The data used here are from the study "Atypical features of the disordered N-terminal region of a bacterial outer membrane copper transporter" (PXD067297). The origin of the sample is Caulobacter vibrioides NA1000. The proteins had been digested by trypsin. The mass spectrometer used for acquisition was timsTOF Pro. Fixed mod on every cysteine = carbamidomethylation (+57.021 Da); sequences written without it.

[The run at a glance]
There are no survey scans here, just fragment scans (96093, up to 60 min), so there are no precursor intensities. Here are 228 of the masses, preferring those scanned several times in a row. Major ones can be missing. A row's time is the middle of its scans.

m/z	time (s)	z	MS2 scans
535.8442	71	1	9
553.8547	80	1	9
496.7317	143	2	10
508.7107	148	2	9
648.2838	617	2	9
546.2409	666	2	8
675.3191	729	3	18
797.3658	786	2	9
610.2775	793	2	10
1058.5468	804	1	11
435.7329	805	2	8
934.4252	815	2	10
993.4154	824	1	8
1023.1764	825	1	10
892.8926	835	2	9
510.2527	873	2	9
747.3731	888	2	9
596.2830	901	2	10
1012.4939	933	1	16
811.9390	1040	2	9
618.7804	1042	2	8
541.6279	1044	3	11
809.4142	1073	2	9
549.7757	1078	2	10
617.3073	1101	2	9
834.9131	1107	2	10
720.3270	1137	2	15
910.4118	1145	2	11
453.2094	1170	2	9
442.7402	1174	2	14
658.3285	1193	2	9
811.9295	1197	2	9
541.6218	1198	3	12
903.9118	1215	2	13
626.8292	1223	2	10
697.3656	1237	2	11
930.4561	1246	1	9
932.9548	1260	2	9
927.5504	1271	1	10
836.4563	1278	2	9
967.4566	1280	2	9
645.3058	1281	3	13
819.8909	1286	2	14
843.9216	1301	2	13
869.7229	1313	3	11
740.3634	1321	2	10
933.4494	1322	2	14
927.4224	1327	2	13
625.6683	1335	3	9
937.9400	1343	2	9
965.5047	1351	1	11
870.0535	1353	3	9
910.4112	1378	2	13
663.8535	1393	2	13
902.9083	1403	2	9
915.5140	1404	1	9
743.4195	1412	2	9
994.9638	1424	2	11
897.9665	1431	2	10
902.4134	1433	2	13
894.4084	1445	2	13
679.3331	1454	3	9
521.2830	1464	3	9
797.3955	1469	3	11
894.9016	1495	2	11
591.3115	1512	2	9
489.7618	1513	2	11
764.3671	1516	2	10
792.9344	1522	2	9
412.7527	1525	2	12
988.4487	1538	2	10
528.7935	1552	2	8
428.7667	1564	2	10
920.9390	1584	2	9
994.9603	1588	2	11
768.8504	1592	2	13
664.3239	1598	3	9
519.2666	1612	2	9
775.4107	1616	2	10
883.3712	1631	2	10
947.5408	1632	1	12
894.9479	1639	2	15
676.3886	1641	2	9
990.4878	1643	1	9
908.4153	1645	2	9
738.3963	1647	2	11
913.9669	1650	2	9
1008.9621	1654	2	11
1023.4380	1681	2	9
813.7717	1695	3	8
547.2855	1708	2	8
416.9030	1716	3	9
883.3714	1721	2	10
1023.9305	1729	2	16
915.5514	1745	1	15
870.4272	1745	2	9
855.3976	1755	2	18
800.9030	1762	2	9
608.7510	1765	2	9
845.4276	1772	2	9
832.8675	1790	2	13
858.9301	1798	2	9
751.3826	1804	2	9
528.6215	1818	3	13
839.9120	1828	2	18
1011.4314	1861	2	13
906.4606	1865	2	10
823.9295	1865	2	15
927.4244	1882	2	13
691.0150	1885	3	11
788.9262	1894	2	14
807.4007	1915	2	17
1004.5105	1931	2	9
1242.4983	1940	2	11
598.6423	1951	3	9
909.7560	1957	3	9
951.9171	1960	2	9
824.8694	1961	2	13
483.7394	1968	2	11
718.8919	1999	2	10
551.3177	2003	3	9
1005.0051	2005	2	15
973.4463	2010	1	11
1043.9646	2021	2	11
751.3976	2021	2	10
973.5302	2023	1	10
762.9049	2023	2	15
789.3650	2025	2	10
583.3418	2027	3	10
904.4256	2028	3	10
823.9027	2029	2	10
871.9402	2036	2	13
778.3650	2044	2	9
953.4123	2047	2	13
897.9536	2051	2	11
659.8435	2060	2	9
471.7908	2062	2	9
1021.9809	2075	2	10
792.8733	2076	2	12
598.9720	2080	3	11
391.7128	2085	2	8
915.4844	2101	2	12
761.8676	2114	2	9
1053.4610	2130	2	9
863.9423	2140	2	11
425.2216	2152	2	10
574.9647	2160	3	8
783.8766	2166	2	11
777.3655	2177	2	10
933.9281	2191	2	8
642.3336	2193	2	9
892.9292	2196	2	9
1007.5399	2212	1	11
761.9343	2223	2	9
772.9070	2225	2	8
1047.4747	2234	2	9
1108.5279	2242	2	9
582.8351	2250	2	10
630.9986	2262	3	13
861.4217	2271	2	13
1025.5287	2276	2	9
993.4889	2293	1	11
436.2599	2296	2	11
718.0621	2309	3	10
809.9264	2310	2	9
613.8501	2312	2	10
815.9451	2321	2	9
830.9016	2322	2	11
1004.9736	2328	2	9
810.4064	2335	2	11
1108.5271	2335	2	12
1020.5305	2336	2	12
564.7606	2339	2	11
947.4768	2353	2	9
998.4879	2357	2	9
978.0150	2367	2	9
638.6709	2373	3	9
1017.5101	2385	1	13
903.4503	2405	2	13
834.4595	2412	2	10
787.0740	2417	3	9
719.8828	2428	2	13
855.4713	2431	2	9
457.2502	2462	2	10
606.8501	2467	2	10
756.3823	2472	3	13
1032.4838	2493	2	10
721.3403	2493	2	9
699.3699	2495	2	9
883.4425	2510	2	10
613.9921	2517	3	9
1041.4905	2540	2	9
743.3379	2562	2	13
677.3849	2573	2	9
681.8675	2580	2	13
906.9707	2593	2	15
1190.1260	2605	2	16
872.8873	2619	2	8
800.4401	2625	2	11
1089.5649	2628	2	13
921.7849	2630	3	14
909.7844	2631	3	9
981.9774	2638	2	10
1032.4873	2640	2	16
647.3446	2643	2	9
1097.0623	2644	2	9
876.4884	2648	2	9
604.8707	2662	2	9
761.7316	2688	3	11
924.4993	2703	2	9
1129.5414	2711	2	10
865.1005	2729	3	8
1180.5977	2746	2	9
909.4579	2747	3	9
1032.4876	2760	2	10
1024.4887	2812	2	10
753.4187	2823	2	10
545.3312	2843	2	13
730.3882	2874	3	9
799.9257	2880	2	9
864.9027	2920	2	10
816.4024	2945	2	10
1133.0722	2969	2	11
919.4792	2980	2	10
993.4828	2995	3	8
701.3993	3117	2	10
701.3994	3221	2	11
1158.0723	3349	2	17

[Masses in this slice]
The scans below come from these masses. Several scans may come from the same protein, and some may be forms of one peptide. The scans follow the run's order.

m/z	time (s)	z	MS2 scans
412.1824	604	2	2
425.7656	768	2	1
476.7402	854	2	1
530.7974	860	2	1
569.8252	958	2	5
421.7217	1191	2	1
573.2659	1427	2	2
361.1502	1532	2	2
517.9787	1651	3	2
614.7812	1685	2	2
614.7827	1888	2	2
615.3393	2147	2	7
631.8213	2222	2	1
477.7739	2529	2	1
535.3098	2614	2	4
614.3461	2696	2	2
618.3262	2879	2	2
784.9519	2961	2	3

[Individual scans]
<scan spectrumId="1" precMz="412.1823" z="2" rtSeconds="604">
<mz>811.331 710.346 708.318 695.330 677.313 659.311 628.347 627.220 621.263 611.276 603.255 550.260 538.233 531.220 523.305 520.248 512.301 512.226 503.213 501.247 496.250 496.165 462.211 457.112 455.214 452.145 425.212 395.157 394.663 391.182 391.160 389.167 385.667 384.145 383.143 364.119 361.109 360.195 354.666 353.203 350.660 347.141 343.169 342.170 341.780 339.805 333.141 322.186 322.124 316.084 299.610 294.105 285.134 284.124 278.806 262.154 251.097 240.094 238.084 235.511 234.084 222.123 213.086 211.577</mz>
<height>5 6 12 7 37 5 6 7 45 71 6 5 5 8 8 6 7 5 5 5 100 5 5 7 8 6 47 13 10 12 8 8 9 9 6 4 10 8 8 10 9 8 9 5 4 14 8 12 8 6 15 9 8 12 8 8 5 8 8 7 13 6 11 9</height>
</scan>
Top hit: DPDAYSR (almost certain, 99%)
Identified fragments:
213.09 b2
262.15 y2
284.12 internal-PDA
354.67 y6^2
425.21 y3
496.25 y4
611.28 y5
708.32 y6

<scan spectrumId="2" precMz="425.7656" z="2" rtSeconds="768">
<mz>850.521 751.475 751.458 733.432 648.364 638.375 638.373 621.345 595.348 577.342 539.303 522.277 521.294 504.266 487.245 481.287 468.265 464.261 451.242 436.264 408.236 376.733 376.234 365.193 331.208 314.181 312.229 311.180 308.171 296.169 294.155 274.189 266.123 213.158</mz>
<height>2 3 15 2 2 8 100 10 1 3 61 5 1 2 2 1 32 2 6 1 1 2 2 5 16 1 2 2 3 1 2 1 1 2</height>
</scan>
Top hit: VIVAHGVR (almost certain, 99%)
Identified fragments:
213.16 b2
266.12 internal-AHG
274.19 y2
294.16 internal-HGV
308.17 internal-VAH
311.18 y6-NH3^2
312.23 b3
314.18 y3-NH3
331.21 y3
365.19 internal-VAHG
376.23 y7^2
451.24 y4-NH3
468.27 y4
522.28 y5-NH3
539.30 y5
577.34 b6
621.35 y6-NH3
638.37 y6
751.46 y7
850.52 prec

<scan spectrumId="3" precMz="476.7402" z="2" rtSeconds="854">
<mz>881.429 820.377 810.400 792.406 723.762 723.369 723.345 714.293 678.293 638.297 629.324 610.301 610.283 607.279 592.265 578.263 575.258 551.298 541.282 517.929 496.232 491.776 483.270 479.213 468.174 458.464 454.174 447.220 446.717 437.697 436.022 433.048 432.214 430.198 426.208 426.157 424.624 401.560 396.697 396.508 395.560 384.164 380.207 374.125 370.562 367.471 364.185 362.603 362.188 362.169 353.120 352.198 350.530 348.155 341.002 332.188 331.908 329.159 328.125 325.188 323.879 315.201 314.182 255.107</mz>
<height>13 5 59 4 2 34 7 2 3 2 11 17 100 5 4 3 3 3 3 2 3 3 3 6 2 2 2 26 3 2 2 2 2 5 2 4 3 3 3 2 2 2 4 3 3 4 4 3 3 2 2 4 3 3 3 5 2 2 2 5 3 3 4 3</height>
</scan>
Top hit: AASLYDQGK (almost certain, 99%)
Identified fragments:
314.18 y3-H2O
325.19 b4-H2O
362.19 y6^2
364.19 internal-SLY
396.70 y7-H2O^2
430.20 y4-NH3
432.21 y8-H2O^2
447.22 y4
479.21 internal-SLYD
610.28 y5
723.37 y6
810.40 y7
881.43 y8

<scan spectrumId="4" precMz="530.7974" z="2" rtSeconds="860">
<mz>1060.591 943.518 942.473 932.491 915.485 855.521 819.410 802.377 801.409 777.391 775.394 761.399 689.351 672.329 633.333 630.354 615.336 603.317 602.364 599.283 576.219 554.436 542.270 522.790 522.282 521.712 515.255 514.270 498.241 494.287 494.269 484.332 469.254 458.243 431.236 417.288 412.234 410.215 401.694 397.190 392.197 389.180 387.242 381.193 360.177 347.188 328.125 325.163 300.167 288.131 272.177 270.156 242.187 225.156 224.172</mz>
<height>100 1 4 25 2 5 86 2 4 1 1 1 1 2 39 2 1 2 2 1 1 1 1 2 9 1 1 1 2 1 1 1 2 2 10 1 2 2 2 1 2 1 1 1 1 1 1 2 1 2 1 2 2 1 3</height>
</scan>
Top hit: KIWTTGAQR (almost certain, 99%)
Identified fragments:
224.17 b2-H2O
225.16 b2-NH3
242.19 b2
288.13 internal-WT
389.18 internal-WTT
401.69 y7-NH3^2
410.22 y7^2
431.24 y4
458.24 y8-NH3^2
514.27 y5-H2O
515.26 y5-NH3
522.28 prec-NH3^2
602.36 a5
630.35 b5
633.33 y6
801.41 y7-H2O
802.38 y7-NH3
819.41 y7
915.49 y8-NH3
932.49 y8
1060.59 prec

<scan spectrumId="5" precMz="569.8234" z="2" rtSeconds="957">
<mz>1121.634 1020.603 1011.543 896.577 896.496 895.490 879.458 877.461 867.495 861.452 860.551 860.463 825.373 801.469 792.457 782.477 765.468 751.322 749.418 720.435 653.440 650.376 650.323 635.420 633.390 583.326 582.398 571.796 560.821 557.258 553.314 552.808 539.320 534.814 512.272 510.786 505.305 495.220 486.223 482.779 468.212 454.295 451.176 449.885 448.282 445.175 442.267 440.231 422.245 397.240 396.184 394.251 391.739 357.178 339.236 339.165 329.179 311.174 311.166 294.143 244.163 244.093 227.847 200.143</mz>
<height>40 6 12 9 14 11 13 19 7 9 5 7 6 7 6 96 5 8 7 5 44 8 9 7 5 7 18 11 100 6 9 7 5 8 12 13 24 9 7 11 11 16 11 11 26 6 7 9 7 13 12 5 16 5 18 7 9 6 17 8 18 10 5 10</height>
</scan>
Top hit: ENIEAKPIPK (almost certain, 99%)
Identified fragments:
244.09 b2
244.16 y2
329.18 a3
339.17 b3-H2O
357.18 b3
391.74 y7^2
442.27 internal-IEAK
448.28 y8^2
454.30 y4
468.21 b4-H2O
486.22 b4
505.31 y9^2
557.26 b5
560.82 prec-H2O^2
582.40 y5
653.44 y6
782.48 y7
867.50 a8
895.49 b8

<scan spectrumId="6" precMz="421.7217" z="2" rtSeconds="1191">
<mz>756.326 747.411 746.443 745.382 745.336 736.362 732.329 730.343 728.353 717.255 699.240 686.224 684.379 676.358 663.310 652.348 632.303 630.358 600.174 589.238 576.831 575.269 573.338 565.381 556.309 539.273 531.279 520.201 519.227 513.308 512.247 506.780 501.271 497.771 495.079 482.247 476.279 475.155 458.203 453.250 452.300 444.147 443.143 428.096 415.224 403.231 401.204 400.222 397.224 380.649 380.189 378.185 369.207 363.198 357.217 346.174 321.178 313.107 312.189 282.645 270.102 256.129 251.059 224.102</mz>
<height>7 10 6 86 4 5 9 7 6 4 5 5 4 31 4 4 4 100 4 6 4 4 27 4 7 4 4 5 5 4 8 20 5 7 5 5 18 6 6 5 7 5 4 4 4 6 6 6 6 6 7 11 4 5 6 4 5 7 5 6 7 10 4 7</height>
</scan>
Top hit: PDGPLTSR (almost certain, 99%)
Identified fragments:
312.19 internal-PLT
346.17 y3-NH3
363.20 y3
476.28 y4
556.31 y5-NH3
573.34 y5
630.36 y6
728.35 y7-NH3
745.38 y7

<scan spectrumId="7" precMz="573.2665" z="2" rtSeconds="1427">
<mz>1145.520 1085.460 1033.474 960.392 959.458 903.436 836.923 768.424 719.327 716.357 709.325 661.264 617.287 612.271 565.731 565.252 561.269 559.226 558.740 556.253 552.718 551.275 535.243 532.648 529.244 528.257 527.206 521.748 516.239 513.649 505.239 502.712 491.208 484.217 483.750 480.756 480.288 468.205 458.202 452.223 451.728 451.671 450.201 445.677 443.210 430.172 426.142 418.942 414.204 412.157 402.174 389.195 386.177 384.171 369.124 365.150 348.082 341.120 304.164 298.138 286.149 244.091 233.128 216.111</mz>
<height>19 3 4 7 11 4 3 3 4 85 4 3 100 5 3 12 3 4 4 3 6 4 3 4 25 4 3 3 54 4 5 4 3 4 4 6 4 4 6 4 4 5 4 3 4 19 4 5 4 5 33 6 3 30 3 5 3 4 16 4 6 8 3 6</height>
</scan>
Top hit: ADGWVTPDER (almost certain, 99%)
Identified fragments:
244.09 b3
286.15 y2-H2O
304.16 y2
402.17 a4
412.16 b4-H2O
430.17 b4
443.21 y7-NH3^2
451.73 y7^2
458.20 internal-DGWV
516.24 y4
529.24 b5
612.27 b6-H2O
617.29 y5
709.33 b7-H2O
716.36 y6
959.46 y8
1145.52 prec

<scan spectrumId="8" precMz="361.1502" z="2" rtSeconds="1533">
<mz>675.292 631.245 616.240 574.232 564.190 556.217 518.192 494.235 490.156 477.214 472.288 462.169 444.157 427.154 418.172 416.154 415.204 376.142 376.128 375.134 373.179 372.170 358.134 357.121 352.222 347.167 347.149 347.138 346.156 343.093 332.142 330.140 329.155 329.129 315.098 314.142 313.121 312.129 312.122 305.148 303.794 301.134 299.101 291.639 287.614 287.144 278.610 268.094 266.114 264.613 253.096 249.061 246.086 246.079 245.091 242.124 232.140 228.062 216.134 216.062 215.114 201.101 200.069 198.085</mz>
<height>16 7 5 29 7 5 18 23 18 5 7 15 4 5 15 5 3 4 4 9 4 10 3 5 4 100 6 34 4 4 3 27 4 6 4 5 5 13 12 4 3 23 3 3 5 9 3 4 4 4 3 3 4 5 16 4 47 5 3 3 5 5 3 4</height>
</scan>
Top hit: unassigned

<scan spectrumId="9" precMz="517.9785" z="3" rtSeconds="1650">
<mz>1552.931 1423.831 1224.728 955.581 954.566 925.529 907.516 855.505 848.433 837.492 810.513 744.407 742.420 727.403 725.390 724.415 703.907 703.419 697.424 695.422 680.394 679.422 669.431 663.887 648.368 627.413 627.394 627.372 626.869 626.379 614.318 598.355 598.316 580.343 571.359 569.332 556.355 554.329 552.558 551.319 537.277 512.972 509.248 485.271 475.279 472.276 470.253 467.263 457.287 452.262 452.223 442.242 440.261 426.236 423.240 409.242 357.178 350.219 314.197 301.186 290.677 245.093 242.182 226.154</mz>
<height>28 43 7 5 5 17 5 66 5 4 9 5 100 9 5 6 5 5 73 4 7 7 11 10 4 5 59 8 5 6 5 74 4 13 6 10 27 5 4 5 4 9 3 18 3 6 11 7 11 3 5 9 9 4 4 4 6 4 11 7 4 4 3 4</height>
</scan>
Top hit: KPTGTLVLDAVRPGK (almost certain, 99%)
Identified fragments:
226.15 b2
290.68 b6-H2O^2
301.19 y3
314.20 y6^2
357.18 internal-PTGT
440.26 y4-NH3
442.24 internal-DAVR
457.29 y4
467.26 b5-H2O
475.28 y14^3
485.27 b5
556.36 y5
569.33 internal-PTGTLV
580.34 b6-H2O
598.36 b6
626.38 b12^2
627.39 y6
663.89 y13^2
669.43 a7
679.42 b7-H2O
680.39 b7-NH3
697.42 b7
703.42 b14^2
703.91 y14-NH3^2
724.42 y7-H2O
725.39 y7-NH3
742.42 y7
810.51 b8
837.49 y8-H2O
855.51 y8
907.52 b9-H2O
925.53 b9
954.57 y9
1423.83 y14

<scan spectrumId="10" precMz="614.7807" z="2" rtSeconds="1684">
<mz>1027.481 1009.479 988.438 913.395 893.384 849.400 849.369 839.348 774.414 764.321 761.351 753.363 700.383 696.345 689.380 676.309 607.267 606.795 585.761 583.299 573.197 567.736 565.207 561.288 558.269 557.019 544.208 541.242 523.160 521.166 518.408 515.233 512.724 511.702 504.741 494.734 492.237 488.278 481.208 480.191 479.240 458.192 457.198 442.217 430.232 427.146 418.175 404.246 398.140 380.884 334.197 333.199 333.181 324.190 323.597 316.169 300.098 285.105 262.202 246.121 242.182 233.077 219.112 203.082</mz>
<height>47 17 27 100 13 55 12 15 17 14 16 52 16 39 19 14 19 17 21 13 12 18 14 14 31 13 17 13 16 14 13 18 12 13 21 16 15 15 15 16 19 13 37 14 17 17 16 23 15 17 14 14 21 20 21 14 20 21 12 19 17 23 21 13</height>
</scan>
Top hit: AMLCGSMAM[Oxidation]IK (about even, 45%); or AMLCGSM[Oxidation]AMIK (about even, 45%)
Identified fragments for the leading candidate:
203.08 b2
316.17 b3
418.18 internal-LCGS
457.20 y8^2
458.19 b4-H2O
504.74 y9-H2O^2
696.35 y6
753.36 y7
849.40 y8-CH4SO
913.40 y8

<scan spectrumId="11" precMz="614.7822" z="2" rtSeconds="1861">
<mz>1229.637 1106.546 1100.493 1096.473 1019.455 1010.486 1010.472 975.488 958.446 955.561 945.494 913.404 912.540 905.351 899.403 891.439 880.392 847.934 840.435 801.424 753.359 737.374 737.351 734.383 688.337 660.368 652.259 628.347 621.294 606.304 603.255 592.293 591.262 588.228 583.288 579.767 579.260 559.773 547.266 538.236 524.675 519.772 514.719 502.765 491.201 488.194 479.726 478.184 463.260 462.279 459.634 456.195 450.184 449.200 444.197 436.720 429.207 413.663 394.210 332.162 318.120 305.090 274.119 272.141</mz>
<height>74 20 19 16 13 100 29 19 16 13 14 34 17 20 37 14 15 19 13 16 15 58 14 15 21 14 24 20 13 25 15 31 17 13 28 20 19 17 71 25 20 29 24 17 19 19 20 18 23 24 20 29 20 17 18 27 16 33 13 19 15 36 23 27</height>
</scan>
Top hit: AM[Oxidation]LCGSMAMIK (almost certain, 99%)
Identified fragments:
332.16 b3
449.20 y8^2
462.28 y4
547.27 y10-CH4SO^2
579.26 y10^2
579.77 y10^2 13C
737.37 y7
1010.49 y9

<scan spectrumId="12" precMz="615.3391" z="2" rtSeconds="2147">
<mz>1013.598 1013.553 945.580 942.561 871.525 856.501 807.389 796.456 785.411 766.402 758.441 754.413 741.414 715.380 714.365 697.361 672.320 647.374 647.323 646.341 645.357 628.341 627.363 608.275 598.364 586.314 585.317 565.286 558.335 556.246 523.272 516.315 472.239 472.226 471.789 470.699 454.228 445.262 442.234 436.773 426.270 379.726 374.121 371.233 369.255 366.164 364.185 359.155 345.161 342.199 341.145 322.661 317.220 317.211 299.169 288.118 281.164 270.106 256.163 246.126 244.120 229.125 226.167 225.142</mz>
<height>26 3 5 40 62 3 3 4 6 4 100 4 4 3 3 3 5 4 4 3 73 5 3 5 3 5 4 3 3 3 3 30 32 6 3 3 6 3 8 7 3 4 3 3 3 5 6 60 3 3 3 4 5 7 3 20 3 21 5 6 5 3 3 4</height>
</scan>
Top hit: DTAALLEAQGLK (almost certain, 99%)
Identified fragments:
256.16 internal-AAL
270.11 b3-H2O
288.12 b3
299.17 internal-QGL
317.22 y3
341.15 b4-H2O
359.16 b4
379.73 y7^2
454.23 b5-H2O
471.79 y9^2
472.24 b5
516.32 y5
585.32 b6
628.34 y6-NH3
645.36 y6
714.37 b7
741.41 y7-NH3
758.44 y7
785.41 b8
871.53 y8
942.56 y9
1013.60 y10

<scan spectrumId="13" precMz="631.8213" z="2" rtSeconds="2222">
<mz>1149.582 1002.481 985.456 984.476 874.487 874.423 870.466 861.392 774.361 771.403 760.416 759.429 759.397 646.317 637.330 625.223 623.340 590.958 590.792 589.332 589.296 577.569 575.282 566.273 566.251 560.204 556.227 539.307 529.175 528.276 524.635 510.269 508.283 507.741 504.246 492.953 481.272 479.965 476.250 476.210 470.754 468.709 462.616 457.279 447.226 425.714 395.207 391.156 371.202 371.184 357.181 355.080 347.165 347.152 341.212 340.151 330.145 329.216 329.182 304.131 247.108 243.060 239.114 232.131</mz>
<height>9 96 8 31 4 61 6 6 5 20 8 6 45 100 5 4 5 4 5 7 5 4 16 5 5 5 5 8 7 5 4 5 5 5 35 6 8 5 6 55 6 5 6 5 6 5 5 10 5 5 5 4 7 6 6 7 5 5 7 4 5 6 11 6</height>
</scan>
Top hit: LFQDLGIEGDR (almost certain, 99%)
Identified fragments:
330.15 y3-NH3
347.17 y3
371.20 b3-H2O
476.21 y4
476.25 a4
504.25 b4
566.27 y10-H2O^2
575.28 y10^2
589.30 y5
646.32 y6
759.40 y7
874.42 y8
984.48 y9-H2O
985.46 y9-NH3
1002.48 y9

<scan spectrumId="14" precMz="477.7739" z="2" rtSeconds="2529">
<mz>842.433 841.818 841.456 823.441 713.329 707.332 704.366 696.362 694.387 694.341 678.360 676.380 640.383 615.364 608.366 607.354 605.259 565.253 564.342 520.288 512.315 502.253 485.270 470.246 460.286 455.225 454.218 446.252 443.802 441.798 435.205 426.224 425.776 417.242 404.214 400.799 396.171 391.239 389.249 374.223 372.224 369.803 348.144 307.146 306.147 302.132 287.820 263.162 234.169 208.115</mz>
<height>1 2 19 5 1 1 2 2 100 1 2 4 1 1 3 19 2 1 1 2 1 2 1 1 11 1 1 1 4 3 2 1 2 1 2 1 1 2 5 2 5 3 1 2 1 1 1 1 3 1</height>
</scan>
Top hit: LFSFAITR (almost certain, 99%)
Identified fragments:
372.22 y3-NH3
389.25 y3
460.29 y4
607.35 y5
676.38 y6-H2O
694.39 y6
823.44 y7-H2O
841.46 y7

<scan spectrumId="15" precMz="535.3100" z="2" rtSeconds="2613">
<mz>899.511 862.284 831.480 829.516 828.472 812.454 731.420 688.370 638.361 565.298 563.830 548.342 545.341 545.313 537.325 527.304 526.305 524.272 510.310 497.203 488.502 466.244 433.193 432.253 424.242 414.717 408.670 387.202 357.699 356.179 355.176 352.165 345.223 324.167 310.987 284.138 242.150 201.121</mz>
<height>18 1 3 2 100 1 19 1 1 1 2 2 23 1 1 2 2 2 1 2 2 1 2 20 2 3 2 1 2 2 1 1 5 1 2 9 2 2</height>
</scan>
Top hit: GLAPWLSVAR (almost certain, 99%)
Identified fragments:
242.15 b3
284.14 internal-PW
345.22 y3
355.18 internal-APW
357.70 y6-NH3^2
387.20 internal-WLS
432.25 y4
526.31 prec-H2O^2
545.34 y5
638.36 b6
731.42 y6
828.47 y7
899.51 y8

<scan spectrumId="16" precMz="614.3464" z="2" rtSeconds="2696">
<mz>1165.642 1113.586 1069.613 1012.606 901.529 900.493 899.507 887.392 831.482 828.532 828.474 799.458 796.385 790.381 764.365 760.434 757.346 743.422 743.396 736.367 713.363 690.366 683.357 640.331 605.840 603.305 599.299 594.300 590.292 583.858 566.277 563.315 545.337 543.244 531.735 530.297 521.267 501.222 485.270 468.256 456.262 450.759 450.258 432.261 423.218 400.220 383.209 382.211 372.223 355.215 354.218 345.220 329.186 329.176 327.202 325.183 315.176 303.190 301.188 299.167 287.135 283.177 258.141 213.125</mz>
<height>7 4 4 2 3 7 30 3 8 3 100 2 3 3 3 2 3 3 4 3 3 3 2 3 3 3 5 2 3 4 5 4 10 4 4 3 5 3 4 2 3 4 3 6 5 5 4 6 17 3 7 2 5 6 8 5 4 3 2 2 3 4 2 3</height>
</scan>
Compared with scan 15, this peptide measures about 158.07 Da heavier. The peaks in common include scan 15's y3, y4, y5, y7 and y8. Moved by the same mass: scan 15's b3 to 400.22 (b5 here).
Top hit: GTGLAPWLSVAR (almost certain, 99%)
Identified fragments:
301.19 a4
329.19 b4
345.22 y3
372.22 a5
382.21 b5-H2O
400.22 b5
432.26 y4
450.26 y8^2
545.34 y5
605.84 prec-NH3^2
683.36 b7
828.47 y7
899.51 y8
1012.61 y9
1069.61 y10

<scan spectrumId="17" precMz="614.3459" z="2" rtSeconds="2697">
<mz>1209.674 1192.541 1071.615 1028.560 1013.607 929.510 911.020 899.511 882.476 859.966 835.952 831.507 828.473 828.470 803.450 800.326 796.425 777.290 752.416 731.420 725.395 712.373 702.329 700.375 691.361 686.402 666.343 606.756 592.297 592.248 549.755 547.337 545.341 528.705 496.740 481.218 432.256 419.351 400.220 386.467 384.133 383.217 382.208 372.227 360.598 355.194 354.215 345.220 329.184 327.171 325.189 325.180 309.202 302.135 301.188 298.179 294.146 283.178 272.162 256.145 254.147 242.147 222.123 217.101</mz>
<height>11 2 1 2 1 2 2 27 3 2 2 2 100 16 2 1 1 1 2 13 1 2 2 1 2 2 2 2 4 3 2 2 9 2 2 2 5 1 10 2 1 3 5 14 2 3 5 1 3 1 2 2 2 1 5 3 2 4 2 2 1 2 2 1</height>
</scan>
Same precursor as scan 16 and at about the same time. The peaks in common include that scan's b4, b5, y4, y5, y7 and y8.
Top hit: GTGLAPWLSVAR (almost certain, 99%)
Identified fragments:
272.16 internal-TGL
301.19 a4
329.18 b4
372.23 a5
382.21 b5-H2O
400.22 b5
432.26 y4
545.34 y5
731.42 y6
828.47 y7
882.48 y8-NH3
899.51 y8

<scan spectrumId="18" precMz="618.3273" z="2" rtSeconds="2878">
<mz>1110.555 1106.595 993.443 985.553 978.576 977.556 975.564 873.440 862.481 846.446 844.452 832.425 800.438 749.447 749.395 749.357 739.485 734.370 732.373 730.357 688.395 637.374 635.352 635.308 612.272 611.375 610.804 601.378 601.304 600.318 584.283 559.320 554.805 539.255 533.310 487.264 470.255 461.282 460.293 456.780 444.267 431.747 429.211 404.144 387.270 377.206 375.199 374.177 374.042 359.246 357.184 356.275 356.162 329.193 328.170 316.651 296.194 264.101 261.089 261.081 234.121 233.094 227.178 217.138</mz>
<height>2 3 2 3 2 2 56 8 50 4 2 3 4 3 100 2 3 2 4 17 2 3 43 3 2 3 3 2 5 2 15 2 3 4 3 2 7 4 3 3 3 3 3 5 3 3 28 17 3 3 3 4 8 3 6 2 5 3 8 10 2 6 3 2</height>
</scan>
Top hit: EMILNFIAER (almost certain, 99%)
Identified fragments:
227.18 internal-IL
233.09 a2
261.09 b2
356.16 b3-H2O
357.18 y3-H2O
374.18 b3
375.20 y3
431.75 y7^2
487.26 b4
584.28 b5-NH3
601.30 b5
635.35 y5
730.36 b6-H2O
732.37 y6-NH3
749.40 y6
862.48 y7
975.56 y8
1106.60 y9

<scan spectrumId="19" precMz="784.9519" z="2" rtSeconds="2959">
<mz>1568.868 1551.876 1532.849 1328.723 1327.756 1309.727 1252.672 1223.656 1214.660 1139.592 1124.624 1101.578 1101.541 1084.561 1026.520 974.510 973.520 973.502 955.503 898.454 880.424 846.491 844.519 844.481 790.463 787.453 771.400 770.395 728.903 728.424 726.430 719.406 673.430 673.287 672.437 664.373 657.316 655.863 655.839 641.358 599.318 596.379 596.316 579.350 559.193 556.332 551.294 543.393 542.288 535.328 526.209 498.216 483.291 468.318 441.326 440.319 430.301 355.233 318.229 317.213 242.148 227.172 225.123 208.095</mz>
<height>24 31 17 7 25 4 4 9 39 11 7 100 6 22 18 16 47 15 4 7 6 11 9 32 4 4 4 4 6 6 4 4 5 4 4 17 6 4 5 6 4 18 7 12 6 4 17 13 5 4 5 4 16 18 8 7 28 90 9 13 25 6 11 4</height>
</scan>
Top hit: LQLIQEGDEILLGK (almost certain, 99%)
Identified fragments:
225.12 b2-NH3
242.15 b2
317.21 y3
355.23 b3
430.30 y4
468.32 b4
483.29 internal-QLIQ
542.29 y10-H2O^2
543.39 y5
551.29 y10^2
579.35 b5-NH3
596.38 b5
599.32 y11-NH3^2
655.86 y12-NH3^2
664.37 y12^2
672.44 y6
719.41 y13-H2O^2
787.45 y7
844.48 y8
880.42 b8-NH3
955.50 y9-H2O
973.52 y9
1026.52 b9
1084.56 y10-NH3
1101.58 y10
1139.59 b10
1214.66 y11
1252.67 b11
1309.73 y12-H2O
1327.76 y12

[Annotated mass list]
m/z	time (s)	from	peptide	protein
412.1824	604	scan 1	DPDAYSR	ferredoxin--NADP(+) reductase (A0A0H3CCT2)
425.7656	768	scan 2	VIVAHGVR	ferredoxin--NADP(+) reductase (A0A0H3CCT2)
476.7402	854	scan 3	AASLYDQGK	Acyl-CoA dehydrogenase (A0A0H3CC12)
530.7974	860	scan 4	KIWTTGAQR	Acyl-CoA dehydrogenase (A0A0H3CC12)
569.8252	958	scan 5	ENIEAKPIPK	Acyl-CoA dehydrogenase (A0A0H3CC12)
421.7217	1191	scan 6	PDGPLTSR	ferredoxin--NADP(+) reductase (A0A0H3CCT2)
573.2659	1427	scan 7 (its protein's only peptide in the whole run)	ADGWVTPDER	Tellurium resistance protein terB (A0A0H3CCK0) (rests on one peptide)
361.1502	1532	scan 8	not assigned	-
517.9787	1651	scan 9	KPTGTLVLDAVRPGK	ferredoxin--NADP(+) reductase (A0A0H3CCT2)
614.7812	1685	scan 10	AMLCGSMAM[Oxidation]IK (site uncertain)	ferredoxin--NADP(+) reductase (A0A0H3CCT2)
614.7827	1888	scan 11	AM[Oxidation]LCGSMAMIK	ferredoxin--NADP(+) reductase (A0A0H3CCT2)
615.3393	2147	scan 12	DTAALLEAQGLK	ferredoxin--NADP(+) reductase (A0A0H3CCT2)
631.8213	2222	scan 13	LFQDLGIEGDR	ferredoxin--NADP(+) reductase (A0A0H3CCT2)
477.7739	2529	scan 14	LFSFAITR	ferredoxin--NADP(+) reductase (A0A0H3CCT2)
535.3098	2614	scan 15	GLAPWLSVAR	ferredoxin--NADP(+) reductase (A0A0H3CCT2)
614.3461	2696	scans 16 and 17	GTGLAPWLSVAR	ferredoxin--NADP(+) reductase (A0A0H3CCT2)
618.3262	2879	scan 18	EMILNFIAER	Acyl-CoA dehydrogenase (A0A0H3CC12)
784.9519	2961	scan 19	LQLIQEGDEILLGK	ferredoxin--NADP(+) reductase (A0A0H3CCT2)

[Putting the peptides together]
- Scans 1, 2, 6, 9, 10, 11, 12, 13, 14, 15, 16, 17 and 19: 11 peptides of ferredoxin--NADP(+) reductase (CCNA_03314, A0A0H3CCT2). These scans cover residues 66-73, 124-160, 168-186, 190-197, 252-262 and 270-292 of its 310 residues.
- Scans 3, 4, 5 and 18: 4 peptides of Acyl-CoA dehydrogenase (CCNA_02413, A0A0H3CC12). These scans cover residues 156-164, 195-204, 305-313 and 370-379 of its 387 residues.